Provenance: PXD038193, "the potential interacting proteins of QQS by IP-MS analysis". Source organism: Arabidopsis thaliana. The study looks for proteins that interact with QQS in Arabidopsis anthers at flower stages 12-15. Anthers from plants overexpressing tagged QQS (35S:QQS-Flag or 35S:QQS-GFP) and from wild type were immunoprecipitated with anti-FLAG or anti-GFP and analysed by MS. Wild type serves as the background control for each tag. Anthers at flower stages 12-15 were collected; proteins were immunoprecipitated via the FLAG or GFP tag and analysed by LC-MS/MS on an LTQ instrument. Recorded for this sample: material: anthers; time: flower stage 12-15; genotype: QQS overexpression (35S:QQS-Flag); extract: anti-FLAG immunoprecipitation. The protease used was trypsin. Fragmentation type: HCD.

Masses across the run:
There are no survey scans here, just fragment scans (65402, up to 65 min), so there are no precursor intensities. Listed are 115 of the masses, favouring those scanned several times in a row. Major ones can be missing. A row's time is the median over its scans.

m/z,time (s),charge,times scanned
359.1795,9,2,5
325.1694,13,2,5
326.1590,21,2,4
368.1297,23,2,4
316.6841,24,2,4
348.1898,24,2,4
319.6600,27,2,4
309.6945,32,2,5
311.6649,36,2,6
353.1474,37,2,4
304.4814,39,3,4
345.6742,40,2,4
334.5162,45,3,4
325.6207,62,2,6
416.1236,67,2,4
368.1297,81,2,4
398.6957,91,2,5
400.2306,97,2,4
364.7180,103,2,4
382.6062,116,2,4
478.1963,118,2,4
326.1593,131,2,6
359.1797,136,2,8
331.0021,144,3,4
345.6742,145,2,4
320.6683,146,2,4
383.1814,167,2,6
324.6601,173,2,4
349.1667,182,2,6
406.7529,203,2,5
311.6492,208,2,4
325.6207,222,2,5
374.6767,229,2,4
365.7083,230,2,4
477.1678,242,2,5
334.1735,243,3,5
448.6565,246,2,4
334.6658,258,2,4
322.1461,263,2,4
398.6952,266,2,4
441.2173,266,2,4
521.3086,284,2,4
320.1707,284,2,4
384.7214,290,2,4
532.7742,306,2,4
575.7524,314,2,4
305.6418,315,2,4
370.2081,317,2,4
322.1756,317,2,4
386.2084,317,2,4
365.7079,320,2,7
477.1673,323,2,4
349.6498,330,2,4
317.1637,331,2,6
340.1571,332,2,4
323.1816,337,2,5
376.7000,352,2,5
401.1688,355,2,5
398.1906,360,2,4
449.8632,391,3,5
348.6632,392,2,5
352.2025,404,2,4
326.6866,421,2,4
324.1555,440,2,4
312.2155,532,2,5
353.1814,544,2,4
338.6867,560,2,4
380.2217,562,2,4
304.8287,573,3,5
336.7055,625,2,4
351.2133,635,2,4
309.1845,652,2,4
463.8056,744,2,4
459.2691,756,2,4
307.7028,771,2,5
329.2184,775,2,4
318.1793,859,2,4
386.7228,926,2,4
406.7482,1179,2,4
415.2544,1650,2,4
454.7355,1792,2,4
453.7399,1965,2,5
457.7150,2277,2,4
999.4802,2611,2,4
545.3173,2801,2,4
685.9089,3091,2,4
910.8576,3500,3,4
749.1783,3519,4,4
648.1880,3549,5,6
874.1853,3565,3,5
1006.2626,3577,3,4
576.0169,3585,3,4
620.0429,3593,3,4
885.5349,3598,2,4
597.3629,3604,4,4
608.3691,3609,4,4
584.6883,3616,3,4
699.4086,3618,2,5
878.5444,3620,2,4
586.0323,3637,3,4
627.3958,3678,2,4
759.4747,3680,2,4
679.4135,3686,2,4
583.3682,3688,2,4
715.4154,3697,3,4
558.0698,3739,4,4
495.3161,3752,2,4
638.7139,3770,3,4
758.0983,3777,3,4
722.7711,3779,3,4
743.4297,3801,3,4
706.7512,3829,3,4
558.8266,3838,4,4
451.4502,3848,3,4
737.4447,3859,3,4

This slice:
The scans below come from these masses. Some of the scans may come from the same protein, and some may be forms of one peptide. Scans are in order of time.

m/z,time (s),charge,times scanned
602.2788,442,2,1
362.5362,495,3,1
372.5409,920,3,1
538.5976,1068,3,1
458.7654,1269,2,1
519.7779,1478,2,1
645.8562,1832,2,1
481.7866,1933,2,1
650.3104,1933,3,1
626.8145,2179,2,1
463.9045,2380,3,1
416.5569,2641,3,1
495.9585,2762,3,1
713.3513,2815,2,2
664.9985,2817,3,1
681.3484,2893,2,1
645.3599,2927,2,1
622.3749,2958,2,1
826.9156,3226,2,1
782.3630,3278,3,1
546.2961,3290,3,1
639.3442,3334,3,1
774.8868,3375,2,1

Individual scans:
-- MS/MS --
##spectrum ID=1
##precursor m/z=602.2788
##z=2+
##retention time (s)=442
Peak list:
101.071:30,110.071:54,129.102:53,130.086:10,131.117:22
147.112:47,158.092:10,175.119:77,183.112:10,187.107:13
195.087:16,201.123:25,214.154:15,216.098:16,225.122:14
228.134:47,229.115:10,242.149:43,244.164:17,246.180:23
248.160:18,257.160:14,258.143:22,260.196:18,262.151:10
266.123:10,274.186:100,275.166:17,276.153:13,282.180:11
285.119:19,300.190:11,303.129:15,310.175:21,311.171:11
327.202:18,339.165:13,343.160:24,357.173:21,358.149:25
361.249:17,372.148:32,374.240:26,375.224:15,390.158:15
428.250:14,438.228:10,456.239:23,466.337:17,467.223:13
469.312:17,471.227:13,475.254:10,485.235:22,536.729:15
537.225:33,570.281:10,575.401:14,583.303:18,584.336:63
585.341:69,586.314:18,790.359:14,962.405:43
Peak labels:
101.071	imm. Q
110.071	imm. H
158.092	y1-NH3
175.119	y1
214.154	a2
225.122	b2-NH3
242.149	b2
536.729	y9-H2O(2+)
537.225	y9-NH3(2+)
790.359	y6
962.405	y8
Best match: IQGDSYNHNR
ID confidence: fairly high, 90%
Protein: Small ribosomal subunit protein uS2m (RPS2, Q9GCB9)

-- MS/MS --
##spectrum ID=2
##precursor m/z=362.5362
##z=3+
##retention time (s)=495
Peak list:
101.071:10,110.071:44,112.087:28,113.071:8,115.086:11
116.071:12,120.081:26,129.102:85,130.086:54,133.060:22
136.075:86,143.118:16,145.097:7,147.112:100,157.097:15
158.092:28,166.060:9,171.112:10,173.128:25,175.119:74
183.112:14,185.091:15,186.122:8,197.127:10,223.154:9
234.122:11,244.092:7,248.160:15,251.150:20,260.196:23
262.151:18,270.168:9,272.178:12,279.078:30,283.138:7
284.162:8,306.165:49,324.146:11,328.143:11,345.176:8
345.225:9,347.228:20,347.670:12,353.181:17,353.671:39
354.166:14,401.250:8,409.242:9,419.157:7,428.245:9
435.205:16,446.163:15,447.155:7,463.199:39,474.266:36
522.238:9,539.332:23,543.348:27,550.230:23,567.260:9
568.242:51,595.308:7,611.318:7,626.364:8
Peak labels:
101.071	imm. Q
129.102	y1-H2O
130.086	y1-NH3
147.112	y1
244.092	b2
260.196	y2
272.178	y5(2+)
347.228	y3
543.348	y5
Best match: DQNGKPVSLK
ID confidence: high, 99%
Protein: Peroxiredoxin Q, chloroplastic (PRXQ, Q9LU86)

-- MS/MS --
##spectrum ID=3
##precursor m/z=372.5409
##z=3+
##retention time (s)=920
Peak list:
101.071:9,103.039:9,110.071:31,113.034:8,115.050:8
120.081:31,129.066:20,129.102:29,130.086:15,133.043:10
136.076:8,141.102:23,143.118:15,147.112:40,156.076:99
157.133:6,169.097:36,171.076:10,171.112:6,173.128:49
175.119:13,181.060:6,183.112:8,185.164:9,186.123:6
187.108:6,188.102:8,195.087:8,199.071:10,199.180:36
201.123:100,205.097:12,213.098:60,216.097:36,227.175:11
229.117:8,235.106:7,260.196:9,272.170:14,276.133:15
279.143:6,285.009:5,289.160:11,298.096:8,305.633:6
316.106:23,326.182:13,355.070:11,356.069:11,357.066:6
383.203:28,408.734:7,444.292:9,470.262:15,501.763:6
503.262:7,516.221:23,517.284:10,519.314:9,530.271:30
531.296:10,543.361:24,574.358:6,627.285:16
Peak labels:
120.081	imm. F
129.102	y1-H2O
130.086	y1-NH3
147.112	y1
157.133	a2
187.108	y3(2+)
408.734	y7(2+)
470.262	y4
501.763	y9(2+)
Best match: IADFAKPPEK
ID confidence: medium, 75%
Protein: Mitochondrial pyruvate carrier 4 (MPC4, O49636), if the peptide is right

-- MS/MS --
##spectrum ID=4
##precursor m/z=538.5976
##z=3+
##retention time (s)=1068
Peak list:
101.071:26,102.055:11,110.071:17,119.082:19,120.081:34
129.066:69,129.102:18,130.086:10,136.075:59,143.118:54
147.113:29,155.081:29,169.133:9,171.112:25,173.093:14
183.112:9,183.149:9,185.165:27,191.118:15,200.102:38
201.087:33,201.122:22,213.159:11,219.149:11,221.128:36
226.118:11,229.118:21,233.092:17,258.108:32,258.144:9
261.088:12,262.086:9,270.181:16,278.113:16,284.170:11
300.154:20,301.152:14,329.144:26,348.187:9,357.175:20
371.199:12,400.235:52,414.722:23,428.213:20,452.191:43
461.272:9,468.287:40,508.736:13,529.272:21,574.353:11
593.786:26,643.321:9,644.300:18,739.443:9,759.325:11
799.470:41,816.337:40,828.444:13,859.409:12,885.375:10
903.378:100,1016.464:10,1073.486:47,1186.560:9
Peak labels:
101.071	a2
102.055	imm. E
110.071	imm. H
129.066	b2
129.102	y1-H2O
130.086	y1-NH3
143.118	int(IG-CO)
147.113	y1
171.112	int(IG)
173.093	int(AE-CO)
183.112	int(IS-H2O)
185.165	int(VI-CO)
200.102	b3
201.087	int(AE)
201.122	int(IS)
213.159	int(VI)
229.118	int(EV)
258.108	int(GAE)
258.144	int(GIS)
270.181	int(VIG)
284.170	y2
300.154	int(AEV)
301.152	a4
329.144	b4
357.175	int(GAEV)
371.199	y3
428.213	b5
452.191	y9(2+)
508.736	y10(2+)
529.272	y5
593.786	y12(2+)
643.321	y13(2+)
644.300	y6
759.325	y7
816.337	y8
885.375	y9-H2O
903.378	y9
1016.464	y10
1073.486	y11
1186.560	y12
Best match: AGAEVIGISGDDSASHK
ID confidence: high, 99%
Protein: Peroxiredoxin Q, chloroplastic (PRXQ, Q9LU86)
Likely interfering peptide: YNPQIISGGK, 2+, precursor 538.79. Ions: b2 278.113, y4 348.187, y5 461.272, y6 574.353, y8 799.470

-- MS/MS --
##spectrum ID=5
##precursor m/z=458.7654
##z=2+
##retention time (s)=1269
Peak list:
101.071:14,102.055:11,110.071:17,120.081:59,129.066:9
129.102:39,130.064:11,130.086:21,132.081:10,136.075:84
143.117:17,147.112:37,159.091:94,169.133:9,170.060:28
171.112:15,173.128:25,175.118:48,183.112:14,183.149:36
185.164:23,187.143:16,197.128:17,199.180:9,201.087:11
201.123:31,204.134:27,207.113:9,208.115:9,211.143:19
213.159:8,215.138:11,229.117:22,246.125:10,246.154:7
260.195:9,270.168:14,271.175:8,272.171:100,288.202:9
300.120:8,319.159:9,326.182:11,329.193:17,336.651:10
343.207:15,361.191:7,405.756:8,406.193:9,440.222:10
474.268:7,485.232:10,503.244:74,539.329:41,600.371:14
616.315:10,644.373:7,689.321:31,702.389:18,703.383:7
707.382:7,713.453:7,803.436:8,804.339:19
Peak labels:
136.075	imm. Y
175.118	y1
187.143	a2
197.128	b2-H2O
215.138	b2
246.154	y2
270.168	y5(2+)
326.182	y3-NH3
343.207	y3
539.329	y5
702.389	y6
803.436	y7
Best match: ITYPVPAR
ID confidence: high, 99%
Protein: Small ribosomal subunit protein uS2m (RPS2, Q9GCB9)

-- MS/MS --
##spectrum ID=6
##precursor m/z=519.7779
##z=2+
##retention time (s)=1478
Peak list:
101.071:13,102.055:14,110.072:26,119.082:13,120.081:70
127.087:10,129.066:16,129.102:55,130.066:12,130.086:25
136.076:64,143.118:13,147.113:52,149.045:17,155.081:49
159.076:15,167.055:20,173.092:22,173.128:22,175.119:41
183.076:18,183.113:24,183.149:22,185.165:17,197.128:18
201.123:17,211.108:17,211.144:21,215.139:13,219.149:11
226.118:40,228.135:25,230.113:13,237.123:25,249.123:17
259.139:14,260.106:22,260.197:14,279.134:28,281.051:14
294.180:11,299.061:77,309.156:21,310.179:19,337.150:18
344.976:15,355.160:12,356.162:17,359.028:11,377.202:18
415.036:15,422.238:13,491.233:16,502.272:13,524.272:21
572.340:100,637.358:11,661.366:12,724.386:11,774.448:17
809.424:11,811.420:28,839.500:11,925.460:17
Peak labels:
102.055	imm. E
120.081	imm. F
129.102	y1-H2O
130.086	y1-NH3
147.113	y1
211.108	b2-NH3
228.135	b2
310.179	y5-H2O(2+)
377.202	y3
524.272	y4
637.358	y5
724.386	y6
811.420	y7
925.460	y8
Best match: LNSSIFTEK
ID confidence: high, 99%
Protein: Pentatricopeptide repeat-containing protein At5g46580, chloroplastic (At5g46580, Q9LS25)

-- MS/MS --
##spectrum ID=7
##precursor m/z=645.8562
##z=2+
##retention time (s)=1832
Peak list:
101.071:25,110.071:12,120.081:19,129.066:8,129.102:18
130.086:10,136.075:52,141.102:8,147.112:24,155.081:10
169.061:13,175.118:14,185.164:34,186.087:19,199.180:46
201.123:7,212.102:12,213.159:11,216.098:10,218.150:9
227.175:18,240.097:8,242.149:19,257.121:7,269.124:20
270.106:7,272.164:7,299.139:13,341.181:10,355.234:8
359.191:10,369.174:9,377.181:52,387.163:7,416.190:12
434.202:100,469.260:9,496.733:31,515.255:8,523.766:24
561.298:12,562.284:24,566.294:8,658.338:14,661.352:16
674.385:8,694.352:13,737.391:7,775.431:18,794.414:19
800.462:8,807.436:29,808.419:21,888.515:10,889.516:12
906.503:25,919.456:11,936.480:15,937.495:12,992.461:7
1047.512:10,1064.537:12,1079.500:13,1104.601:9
Peak labels:
101.071	imm. Q
120.081	imm. F
129.102	y1-H2O
130.086	y1-NH3
147.112	y1
199.180	a2
227.175	b2
355.234	b3
523.766	y9-H2O(2+)
562.284	y5
661.352	y6
808.419	y7
919.456	y8-NH3
936.480	y8
1047.512	y9-NH3
1064.537	y9
Best match: LLQQFVNTAEK
ID confidence: high, 98%
Protein: Phosphatidylinositol 4-kinase alpha 1 (PI4KA1, Q9SXA1)
Likely interfering peptide: GQSQLTISDIAR, 2+, precursor 644.85. Ions: y1 175.118, b2 186.087, y5 561.298, y6 674.385, y7 775.431, y8 888.515

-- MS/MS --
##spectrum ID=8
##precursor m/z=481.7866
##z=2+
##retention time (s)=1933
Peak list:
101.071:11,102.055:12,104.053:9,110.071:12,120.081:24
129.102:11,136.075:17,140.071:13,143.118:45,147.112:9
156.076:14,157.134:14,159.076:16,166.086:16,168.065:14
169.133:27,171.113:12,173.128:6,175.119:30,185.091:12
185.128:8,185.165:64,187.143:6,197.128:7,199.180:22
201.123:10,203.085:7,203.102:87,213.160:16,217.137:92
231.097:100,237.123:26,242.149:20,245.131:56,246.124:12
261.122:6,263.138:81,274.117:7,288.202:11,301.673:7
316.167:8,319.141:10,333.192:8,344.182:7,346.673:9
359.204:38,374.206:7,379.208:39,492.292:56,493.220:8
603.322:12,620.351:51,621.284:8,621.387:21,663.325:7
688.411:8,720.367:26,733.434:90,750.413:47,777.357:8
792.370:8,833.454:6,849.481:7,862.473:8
Peak labels:
102.055	imm. E
136.075	imm. Y
175.119	y1
185.165	a2
213.160	b2
288.202	y2
750.413	y6
849.481	y7
Best match: LVEGYLLR
ID confidence: fairly high, 90%
Protein: Phosphatidylinositol 4-kinase alpha 1 (PI4KA1, Q9SXA1)
Likely interfering peptide: TELQLGFR, 2+, precursor 482.27. Ions: b2 231.097, b3 344.182, y3 379.208, y4 492.292, y5 620.351, y6 733.434, y7 862.473

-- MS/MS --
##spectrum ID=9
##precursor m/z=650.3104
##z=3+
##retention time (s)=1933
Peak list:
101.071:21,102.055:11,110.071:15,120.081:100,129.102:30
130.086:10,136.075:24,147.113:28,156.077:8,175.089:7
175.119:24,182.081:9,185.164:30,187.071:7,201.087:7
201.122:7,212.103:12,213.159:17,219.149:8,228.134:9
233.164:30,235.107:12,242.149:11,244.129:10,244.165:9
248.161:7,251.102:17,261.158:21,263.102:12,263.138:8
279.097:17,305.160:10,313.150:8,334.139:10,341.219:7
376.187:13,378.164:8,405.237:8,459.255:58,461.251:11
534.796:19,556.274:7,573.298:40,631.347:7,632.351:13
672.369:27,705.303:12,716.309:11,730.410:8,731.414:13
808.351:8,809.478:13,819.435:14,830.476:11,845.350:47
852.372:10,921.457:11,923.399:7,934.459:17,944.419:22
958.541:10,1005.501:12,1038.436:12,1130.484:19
Peak labels:
102.055	imm. E
120.081	imm. F
129.102	y1-H2O
130.086	y1-NH3
147.113	y1
187.071	int(AD)
212.103	int(NP)
235.107	int(DF-CO)
248.161	y2
263.102	int(DF)
313.150	int(PNT)
334.139	int(ADF)
459.255	y4
556.274	y5-NH3
573.298	y5
672.369	y6
716.309	b6
819.435	y7
845.350	b7
934.459	y8
944.419	b8
1005.501	y9
1130.484	b10
Best match: KLEDDDEVADFVNPNTK
ID confidence: high, 99%
Protein: Glutamate--tRNA ligase, cytoplasmic (At5g26710, O82462)

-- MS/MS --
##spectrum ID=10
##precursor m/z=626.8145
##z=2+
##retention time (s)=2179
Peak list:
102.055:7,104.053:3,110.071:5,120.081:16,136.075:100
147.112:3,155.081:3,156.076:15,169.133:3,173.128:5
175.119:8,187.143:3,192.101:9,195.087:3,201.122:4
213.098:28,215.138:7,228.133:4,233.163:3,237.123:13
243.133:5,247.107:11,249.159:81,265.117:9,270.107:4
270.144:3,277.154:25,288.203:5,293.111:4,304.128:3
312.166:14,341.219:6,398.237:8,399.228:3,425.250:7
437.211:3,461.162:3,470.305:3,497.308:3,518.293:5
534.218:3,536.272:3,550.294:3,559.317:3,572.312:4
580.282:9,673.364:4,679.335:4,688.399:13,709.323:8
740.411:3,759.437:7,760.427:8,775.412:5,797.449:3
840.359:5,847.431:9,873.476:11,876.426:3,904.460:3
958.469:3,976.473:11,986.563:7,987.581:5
Peak labels:
102.055	imm. E
110.071	imm. H
120.081	imm. F
136.075	imm. Y
156.076	y1
195.087	y2-H2O
213.098	y2
215.138	int(LE-CO)
243.133	int(LE)
249.159	a2
277.154	b2
312.166	y3
425.250	y4
536.272	y10-H2O(2+)
572.312	y5
673.364	y6
847.431	y8
958.469	y9-H2O
976.473	y9
Best match: YLESSTFLVGH
ID confidence: high, 99%
Protein: Glutamate--tRNA ligase, cytoplasmic (At5g26710, O82462)

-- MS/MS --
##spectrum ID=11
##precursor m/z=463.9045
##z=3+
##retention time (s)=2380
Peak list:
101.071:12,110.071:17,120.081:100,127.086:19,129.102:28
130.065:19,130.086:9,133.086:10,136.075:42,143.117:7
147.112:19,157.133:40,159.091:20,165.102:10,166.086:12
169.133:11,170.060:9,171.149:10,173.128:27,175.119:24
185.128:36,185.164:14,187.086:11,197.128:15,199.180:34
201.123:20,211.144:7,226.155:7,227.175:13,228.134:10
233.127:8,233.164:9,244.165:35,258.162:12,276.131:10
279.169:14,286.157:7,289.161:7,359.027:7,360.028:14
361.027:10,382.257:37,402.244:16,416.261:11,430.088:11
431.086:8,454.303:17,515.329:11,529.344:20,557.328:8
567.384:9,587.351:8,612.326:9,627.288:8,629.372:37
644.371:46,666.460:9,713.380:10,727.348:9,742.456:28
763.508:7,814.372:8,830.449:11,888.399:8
Peak labels:
101.071	imm. Q
110.071	imm. H
120.081	imm. F
129.102	y1-H2O
130.086	y1-NH3
147.112	y1
199.180	a2
226.155	y2-H2O
227.175	b2
244.165	y2
627.288	y5
888.399	y7
Best match: ILFQNFDMHPK
ID confidence: high, 99%
Protein: hypothetical protein (AT9943_LOCUS20275, A0A7G2FAW0)

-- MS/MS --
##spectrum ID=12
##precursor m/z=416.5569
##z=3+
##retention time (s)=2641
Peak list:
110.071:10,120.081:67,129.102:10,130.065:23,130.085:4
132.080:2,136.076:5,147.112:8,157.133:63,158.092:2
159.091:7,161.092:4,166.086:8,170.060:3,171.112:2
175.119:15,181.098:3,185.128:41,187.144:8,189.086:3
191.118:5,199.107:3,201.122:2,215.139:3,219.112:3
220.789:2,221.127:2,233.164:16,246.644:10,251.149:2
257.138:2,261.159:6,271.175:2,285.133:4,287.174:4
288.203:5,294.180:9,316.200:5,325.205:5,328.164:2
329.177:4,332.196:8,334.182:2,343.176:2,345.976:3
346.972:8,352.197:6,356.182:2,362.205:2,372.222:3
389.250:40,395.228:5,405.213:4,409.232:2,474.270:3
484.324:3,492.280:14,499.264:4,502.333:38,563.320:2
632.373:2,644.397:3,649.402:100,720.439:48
Peak labels:
110.071	imm. H
120.081	imm. F
129.102	y1-H2O
130.085	y1-NH3
147.112	y1
159.091	imm. W
187.144	a2
215.139	b2
246.644	y4(2+)
294.180	y2
343.176	b5(2+)
352.197	b3
395.228	y3
474.270	y4-H2O
492.280	y4
499.264	b4
563.320	y5
Best match: TIHFWAPTFK
ID confidence: high, 99%
Protein: Mitochondrial pyruvate carrier 4 (MPC4, O49636) (or a close relative)

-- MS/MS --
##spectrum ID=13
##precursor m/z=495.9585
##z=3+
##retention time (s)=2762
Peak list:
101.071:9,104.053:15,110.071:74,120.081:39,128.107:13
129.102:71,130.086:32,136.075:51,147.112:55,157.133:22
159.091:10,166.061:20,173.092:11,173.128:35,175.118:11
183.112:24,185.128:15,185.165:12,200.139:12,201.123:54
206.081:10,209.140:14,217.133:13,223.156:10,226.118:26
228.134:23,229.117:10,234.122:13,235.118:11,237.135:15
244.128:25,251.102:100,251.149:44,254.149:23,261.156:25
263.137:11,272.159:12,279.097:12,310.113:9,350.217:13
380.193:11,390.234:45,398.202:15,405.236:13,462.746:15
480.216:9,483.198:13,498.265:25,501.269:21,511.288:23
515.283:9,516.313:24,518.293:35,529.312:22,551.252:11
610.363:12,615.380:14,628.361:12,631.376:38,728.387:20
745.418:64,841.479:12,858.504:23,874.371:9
Peak labels:
101.071	imm. Q
129.102	y1-H2O
130.086	y1-NH3
147.112	y1
173.128	a2
183.112	b2-H2O
201.123	b2
226.118	int(SGV-H2O)
244.128	int(SGV)
254.149	b3-H2O
272.159	b3
390.234	y4
501.269	y5-NH3
511.288	b6-H2O
518.293	y5
628.361	b7
631.376	y6
728.387	y7-NH3
745.418	y7
841.479	y8-NH3
858.504	y8
Best match: VTALSGVLNLQGSVK
ID confidence: high, 99%
Protein: Glutamate--tRNA ligase, cytoplasmic (At5g26710, O82462)

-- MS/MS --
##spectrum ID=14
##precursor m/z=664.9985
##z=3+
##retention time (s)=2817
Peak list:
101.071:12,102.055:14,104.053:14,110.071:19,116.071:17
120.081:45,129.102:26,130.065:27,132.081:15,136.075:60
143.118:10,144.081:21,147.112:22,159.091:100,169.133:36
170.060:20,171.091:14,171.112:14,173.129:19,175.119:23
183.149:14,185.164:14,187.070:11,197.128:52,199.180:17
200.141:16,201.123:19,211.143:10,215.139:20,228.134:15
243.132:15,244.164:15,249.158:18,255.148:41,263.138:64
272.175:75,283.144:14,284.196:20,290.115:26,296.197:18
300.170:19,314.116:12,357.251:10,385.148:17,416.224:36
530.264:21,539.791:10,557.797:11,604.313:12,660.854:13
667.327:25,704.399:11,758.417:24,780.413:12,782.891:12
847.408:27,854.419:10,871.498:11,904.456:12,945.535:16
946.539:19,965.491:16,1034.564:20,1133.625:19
Peak labels:
102.055	imm. E
110.071	imm. H
159.091	imm. W
175.119	y1
272.175	a2
300.170	b2
416.224	y4
530.264	y5
539.791	y10(2+)
604.313	y11(2+)
660.854	y12(2+)
667.327	y6
780.413	y7
782.891	y14(2+)
847.408	y15(2+)
965.491	y9
Best match: WLEDELELNALHNPGSR
ID confidence: high, 99%
Protein: Phosphatidylinositol 4-kinase alpha 1 (PI4KA1, Q9SXA1)

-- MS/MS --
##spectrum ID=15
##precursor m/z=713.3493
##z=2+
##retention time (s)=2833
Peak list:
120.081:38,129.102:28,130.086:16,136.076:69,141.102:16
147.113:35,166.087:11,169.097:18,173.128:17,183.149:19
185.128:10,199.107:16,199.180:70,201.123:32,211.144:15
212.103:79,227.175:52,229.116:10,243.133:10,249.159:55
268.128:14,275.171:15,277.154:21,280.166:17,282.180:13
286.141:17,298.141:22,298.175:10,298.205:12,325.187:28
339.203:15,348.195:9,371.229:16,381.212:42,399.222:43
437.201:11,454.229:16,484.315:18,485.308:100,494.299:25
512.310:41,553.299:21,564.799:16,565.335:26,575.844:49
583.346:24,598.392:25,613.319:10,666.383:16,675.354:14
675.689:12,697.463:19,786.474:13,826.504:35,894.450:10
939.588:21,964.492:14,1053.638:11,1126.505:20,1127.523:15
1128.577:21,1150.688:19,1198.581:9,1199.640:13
Peak labels:
120.081	imm. F
129.102	y1-H2O
130.086	y1-NH3
147.113	y1
173.128	a2
201.123	b2
282.180	b3-H2O
1126.505	y9
Best match: ISVSEDDISFWK
ID confidence: fairly high, 90%
Protein: Beta-galactosidase 9 (BGAL9, Q9SCV3)
Likely interfering peptide: IYPNIEVIPIQK, 2+, precursor 713.92. Ions: y2 275.171, b2 277.154, y4 485.308, y5 598.392, y6 697.463, y7 826.504, y8 939.588, y10 1150.688

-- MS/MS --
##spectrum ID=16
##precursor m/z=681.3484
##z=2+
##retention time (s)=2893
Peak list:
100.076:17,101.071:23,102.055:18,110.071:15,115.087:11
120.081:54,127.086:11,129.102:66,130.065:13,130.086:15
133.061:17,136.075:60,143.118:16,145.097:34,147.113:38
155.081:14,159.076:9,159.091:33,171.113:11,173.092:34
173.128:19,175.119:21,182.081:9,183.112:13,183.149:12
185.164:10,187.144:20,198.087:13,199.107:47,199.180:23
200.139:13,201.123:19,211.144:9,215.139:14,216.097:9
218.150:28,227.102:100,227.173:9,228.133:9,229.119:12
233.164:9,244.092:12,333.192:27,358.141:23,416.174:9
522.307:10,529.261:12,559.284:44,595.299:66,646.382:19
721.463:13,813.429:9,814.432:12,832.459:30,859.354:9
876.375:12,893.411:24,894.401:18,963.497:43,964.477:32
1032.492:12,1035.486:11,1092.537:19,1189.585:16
Peak labels:
102.055	imm. E
129.102	y1-H2O
130.086	y1-NH3
145.097	a2
147.113	y1
155.081	b2-H2O
159.091	imm. W
173.092	b2
200.139	y2-H2O
201.123	y2-NH3
218.150	y2
358.141	int(PEM)
595.299	y10(2+)
646.382	y6
832.459	y7
963.497	y8
1092.537	y9
1189.585	y10
Best match: ATPEMWSDLIAK
ID confidence: fairly high, 90%
Protein: Beta-galactosidase 9 (BGAL9, Q9SCV3)

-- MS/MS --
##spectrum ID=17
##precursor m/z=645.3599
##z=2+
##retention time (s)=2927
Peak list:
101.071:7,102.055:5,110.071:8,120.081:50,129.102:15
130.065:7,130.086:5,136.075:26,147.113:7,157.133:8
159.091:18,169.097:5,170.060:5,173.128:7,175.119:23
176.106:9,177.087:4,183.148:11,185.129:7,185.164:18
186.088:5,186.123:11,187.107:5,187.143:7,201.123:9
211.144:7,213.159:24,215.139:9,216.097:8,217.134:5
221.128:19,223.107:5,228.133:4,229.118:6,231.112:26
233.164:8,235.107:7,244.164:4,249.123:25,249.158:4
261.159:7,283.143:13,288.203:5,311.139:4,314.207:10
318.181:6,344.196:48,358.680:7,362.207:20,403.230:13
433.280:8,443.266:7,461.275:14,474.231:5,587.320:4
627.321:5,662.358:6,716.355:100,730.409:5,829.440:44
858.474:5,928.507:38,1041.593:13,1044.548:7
Peak labels:
102.055	imm. E
120.081	imm. F
175.119	y1
183.148	int(LP-CO)
185.164	int(IV-CO)
187.143	int(TI-CO)
201.123	int(VE-CO)
211.144	int(LP)
213.159	int(IV)
215.139	int(TI)
221.128	a2
229.118	int(VE)
231.112	b2-H2O
249.123	b2
314.207	int(TIV)
344.196	b3-H2O
358.680	y6(2+)
362.207	b3
403.230	y3
433.280	a4
443.266	b4-H2O
461.275	b4
716.355	y6
829.440	y7
928.507	y8
1041.593	y9
Best match: FTIVLPTDVER
ID confidence: high, 99%
Protein: hypothetical protein (AT9943_LOCUS20275, A0A7G2FAW0)

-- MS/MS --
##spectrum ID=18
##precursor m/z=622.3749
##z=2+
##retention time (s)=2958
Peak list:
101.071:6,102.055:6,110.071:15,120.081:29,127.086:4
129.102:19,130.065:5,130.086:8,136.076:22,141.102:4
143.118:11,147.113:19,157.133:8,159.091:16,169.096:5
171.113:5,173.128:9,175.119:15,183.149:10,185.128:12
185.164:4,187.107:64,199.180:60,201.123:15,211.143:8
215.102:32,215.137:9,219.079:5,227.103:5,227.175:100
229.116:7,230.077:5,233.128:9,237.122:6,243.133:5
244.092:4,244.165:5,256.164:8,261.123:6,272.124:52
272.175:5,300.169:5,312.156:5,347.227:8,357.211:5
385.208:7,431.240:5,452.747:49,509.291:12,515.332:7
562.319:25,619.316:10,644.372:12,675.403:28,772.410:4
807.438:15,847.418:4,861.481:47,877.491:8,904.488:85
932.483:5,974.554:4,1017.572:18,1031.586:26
Peak labels:
101.071	imm. Q
102.055	imm. E
136.076	imm. Y
175.119	y1
199.180	a2
227.175	b2
452.747	y7(2+)
509.291	y8(2+)
515.332	y4
644.372	y5
807.438	y6
904.488	y7
1017.572	y8
Best match: ILLPYEQVLR
ID confidence: high, 99%
Protein: hypothetical protein (AT9943_LOCUS20275, A0A7G2FAW0)
Likely interfering peptide: DVGLWLSQSIK, 2+, precursor 623.35. Ions: y1 147.113, b2 215.102, b3 272.124, y3 347.227, b4 385.208, y5 562.319, y6 675.403, y7 861.481, y9 1031.586

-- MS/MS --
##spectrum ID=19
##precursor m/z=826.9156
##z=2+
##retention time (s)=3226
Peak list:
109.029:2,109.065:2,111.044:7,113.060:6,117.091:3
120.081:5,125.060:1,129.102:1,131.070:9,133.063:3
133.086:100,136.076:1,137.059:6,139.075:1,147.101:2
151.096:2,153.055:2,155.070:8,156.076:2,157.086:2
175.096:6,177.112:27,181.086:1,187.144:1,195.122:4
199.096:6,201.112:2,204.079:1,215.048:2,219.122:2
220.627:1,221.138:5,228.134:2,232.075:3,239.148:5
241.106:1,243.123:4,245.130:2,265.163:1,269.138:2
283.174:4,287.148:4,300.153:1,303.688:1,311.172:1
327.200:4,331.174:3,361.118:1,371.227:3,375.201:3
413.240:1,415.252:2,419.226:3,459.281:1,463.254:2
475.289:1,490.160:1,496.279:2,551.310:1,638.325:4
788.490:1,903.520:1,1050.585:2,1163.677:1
Peak labels:
120.081	imm. F
129.102	y1-H2O
204.079	a2
232.075	b2
361.118	b3
371.227	y4-NH3
475.289	y5
490.160	b4
788.490	y8
903.520	y9
1050.585	y10
1163.677	y11
Best match: AC[Carbamidomethyl]EELFDSLLSGIAK
ID confidence: fairly high, 90%
Protein: Phosphatidylinositol 4-kinase alpha 1 (PI4KA1, Q9SXA1)

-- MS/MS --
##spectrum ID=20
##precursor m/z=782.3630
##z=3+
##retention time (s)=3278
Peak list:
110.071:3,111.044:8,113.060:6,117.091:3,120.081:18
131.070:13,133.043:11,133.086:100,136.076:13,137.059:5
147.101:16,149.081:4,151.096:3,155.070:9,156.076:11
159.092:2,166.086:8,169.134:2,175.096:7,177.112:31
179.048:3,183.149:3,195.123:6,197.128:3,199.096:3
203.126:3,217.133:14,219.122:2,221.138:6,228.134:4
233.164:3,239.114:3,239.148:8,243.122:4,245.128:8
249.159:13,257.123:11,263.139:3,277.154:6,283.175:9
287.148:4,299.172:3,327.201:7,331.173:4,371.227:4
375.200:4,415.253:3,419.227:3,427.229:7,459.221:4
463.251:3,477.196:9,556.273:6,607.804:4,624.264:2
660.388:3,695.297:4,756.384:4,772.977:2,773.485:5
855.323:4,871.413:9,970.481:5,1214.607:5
Peak labels:
110.071	imm. H
120.081	imm. F
133.043	imm. C(cam)
136.076	imm. Y
156.076	y1
239.114	y2-H2O
249.159	a2
257.123	y2
277.154	b2
427.229	y4
459.221	int(PFVD)
477.196	int(PTYD)
556.273	y5
607.804	y11(2+)
624.264	int(PTYDF)
695.297	int(PTYDFA)
756.384	y7
871.413	y8
970.481	y9
1214.607	y11
Best match: IYPTYDFAC[Carbamidomethyl]PFVDSLEGITH
ID confidence: fairly high, 90%
Protein: Glutamate--tRNA ligase, cytoplasmic (At5g26710, O82462)

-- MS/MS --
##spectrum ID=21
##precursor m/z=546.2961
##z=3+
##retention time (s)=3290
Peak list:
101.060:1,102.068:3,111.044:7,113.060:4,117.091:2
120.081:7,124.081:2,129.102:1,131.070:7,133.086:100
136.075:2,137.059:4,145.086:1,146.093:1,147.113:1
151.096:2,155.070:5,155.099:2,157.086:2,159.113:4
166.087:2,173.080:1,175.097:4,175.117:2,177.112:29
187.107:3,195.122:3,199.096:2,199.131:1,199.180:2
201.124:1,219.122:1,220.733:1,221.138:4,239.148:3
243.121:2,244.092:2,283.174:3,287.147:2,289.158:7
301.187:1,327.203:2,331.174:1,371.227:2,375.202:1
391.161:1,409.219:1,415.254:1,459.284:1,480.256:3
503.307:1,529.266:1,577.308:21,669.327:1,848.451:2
Peak labels:
120.081	imm. F
159.113	a2
175.117	y1
187.107	b2
289.158	y5(2+)
409.219	y3
480.256	y4
529.266	b5
577.308	y5
Best match: SVVNEFLSAIPASFR
ID confidence: high, 99%
Protein: Phosphatidylinositol 4-kinase alpha 1 (PI4KA1, Q9SXA1)

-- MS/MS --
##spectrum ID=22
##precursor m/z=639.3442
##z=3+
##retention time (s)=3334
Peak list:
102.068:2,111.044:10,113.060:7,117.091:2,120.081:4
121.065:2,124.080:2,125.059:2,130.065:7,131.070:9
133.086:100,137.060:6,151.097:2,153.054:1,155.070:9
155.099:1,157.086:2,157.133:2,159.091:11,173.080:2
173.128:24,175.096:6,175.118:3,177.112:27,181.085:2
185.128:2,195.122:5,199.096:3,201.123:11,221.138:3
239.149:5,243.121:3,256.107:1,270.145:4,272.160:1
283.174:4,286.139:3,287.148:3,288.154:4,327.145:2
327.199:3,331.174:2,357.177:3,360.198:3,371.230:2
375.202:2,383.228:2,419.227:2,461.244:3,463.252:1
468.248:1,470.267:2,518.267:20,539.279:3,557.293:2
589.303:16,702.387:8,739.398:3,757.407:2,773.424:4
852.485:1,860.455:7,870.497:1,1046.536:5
Peak labels:
159.091	imm. W
173.128	a2
175.118	y1
201.123	b2
270.145	b3-H2O
272.160	int(SIA)
286.139	int(ADV)
288.154	b3
357.177	int(ADVA)
360.198	y3
383.228	b4-H2O
461.244	y4
518.267	y5
589.303	y6
702.387	y7
739.398	b8-H2O
757.407	b8
773.424	y8
852.485	b9-H2O
860.455	y9
870.497	b9
1046.536	y10
Best match: SLSIADVAIWSALAGTGQR
ID confidence: high, 99%
Protein: Glutamate--tRNA ligase, cytoplasmic (At5g26710, O82462)

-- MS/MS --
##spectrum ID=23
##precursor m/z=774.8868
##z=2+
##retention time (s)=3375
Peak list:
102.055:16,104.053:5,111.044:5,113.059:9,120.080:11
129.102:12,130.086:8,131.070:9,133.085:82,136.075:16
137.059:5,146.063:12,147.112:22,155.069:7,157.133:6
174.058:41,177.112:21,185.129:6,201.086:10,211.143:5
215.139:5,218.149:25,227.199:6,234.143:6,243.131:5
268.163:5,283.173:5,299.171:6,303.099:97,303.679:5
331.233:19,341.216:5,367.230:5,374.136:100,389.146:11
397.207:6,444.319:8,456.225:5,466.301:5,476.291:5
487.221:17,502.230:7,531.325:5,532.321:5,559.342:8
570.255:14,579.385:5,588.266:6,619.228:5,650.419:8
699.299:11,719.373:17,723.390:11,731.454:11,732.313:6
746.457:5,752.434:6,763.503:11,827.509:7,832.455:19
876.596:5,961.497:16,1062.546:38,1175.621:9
Peak labels:
102.055	imm. E
104.053	imm. M
129.102	y1-H2O
130.086	y1-NH3
146.063	a1
147.112	y1
157.133	int(AL-CO)
174.058	b1
185.129	int(AL)
201.086	int(EA)
215.139	int(LT)
218.149	y2
243.131	int(EL)
303.099	b2
331.233	y3
374.136	b3
389.146	int(LC[Carbamidomethyl]D)
444.319	y4
487.221	b4
502.230	int(LC[Carbamidomethyl]DI)
559.342	y5
570.255	b5-H2O
588.266	b5
699.299	b6-H2O
719.373	y6
832.455	y7
961.497	y8
1062.546	y9
1175.621	y10
Best match: [Acetyl]-MEALTELC[Carbamidomethyl]DIIAK
ID confidence: high, 99%
Protein: Phosphatidylinositol 4-kinase alpha 1 (PI4KA1, Q9SXA1)

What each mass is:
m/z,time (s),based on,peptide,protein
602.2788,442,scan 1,IQGDSYNHNR,RPS2
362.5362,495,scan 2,DQNGKPVSLK,PRXQ
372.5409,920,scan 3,IADFAKPPEK (uncertain),"MPC4, if the peptide is right"
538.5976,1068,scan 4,AGAEVIGISGDDSASHK,PRXQ
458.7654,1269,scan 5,ITYPVPAR,RPS2
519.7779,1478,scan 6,LNSSIFTEK,At5g46580
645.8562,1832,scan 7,LLQQFVNTAEK,PI4KA1
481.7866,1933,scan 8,LVEGYLLR,PI4KA1
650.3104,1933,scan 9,KLEDDDEVADFVNPNTK,At5g26710
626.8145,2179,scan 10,YLESSTFLVGH,At5g26710
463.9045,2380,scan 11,ILFQNFDMHPK,hypothetical protein (A0A7G2FAW0)
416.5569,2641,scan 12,TIHFWAPTFK,MPC4 (or a close relative)
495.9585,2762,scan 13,VTALSGVLNLQGSVK,At5g26710
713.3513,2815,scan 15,ISVSEDDISFWK,BGAL9
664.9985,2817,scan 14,WLEDELELNALHNPGSR,PI4KA1
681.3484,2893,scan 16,ATPEMWSDLIAK,BGAL9
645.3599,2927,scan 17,FTIVLPTDVER,hypothetical protein (A0A7G2FAW0)
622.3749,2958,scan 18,ILLPYEQVLR,hypothetical protein (A0A7G2FAW0)
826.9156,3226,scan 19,AC[Carbamidomethyl]EELFDSLLSGIAK,PI4KA1
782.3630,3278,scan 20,IYPTYDFAC[Carbamidomethyl]PFVDSLEGITH,At5g26710
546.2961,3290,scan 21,SVVNEFLSAIPASFR,PI4KA1
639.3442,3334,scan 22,SLSIADVAIWSALAGTGQR,At5g26710
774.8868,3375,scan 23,[Acetyl]-MEALTELC[Carbamidomethyl]DIIAK,PI4KA1

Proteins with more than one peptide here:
- Scans 1 and 5: 2 peptides of Small ribosomal subunit protein uS2m (RPS2, Q9GCB9). These scans cover residues 87-96 and 172-179 of its 219 residues.
- Scans 2 and 4: 2 peptides of Peroxiredoxin Q, chloroplastic (PRXQ, Q9LU86). These scans cover residues 82-91 and 128-144 of its 216 residues.
- Scans 7, 8, 14, 19, 21 and 23: 6 peptides of Phosphatidylinositol 4-kinase alpha 1 (PI4KA1, Q9SXA1). These scans cover residues 1-13, 70-84, 406-420, 758-774, 1136-1146 and 1610-1617 of its 2028 residues.
- Scans 9, 10, 13, 20 and 22: 5 peptides of Glutamate--tRNA ligase, cytoplasmic (At5g26710, O82462). These scans cover residues 107-136, 389-408, 605-619 and 650-666 of its 719 residues.
- Scans 11, 17 and 18: 3 peptides of hypothetical protein (AT9943_LOCUS20275, A0A7G2FAW0). These scans cover residues 273-282, 370-380 and 554-564 of its 1664 residues.
- Scans 15 and 16: 2 peptides of Beta-galactosidase 9 (BGAL9, Q9SCV3). These scans cover residues 64-75 and 511-522 of its 887 residues.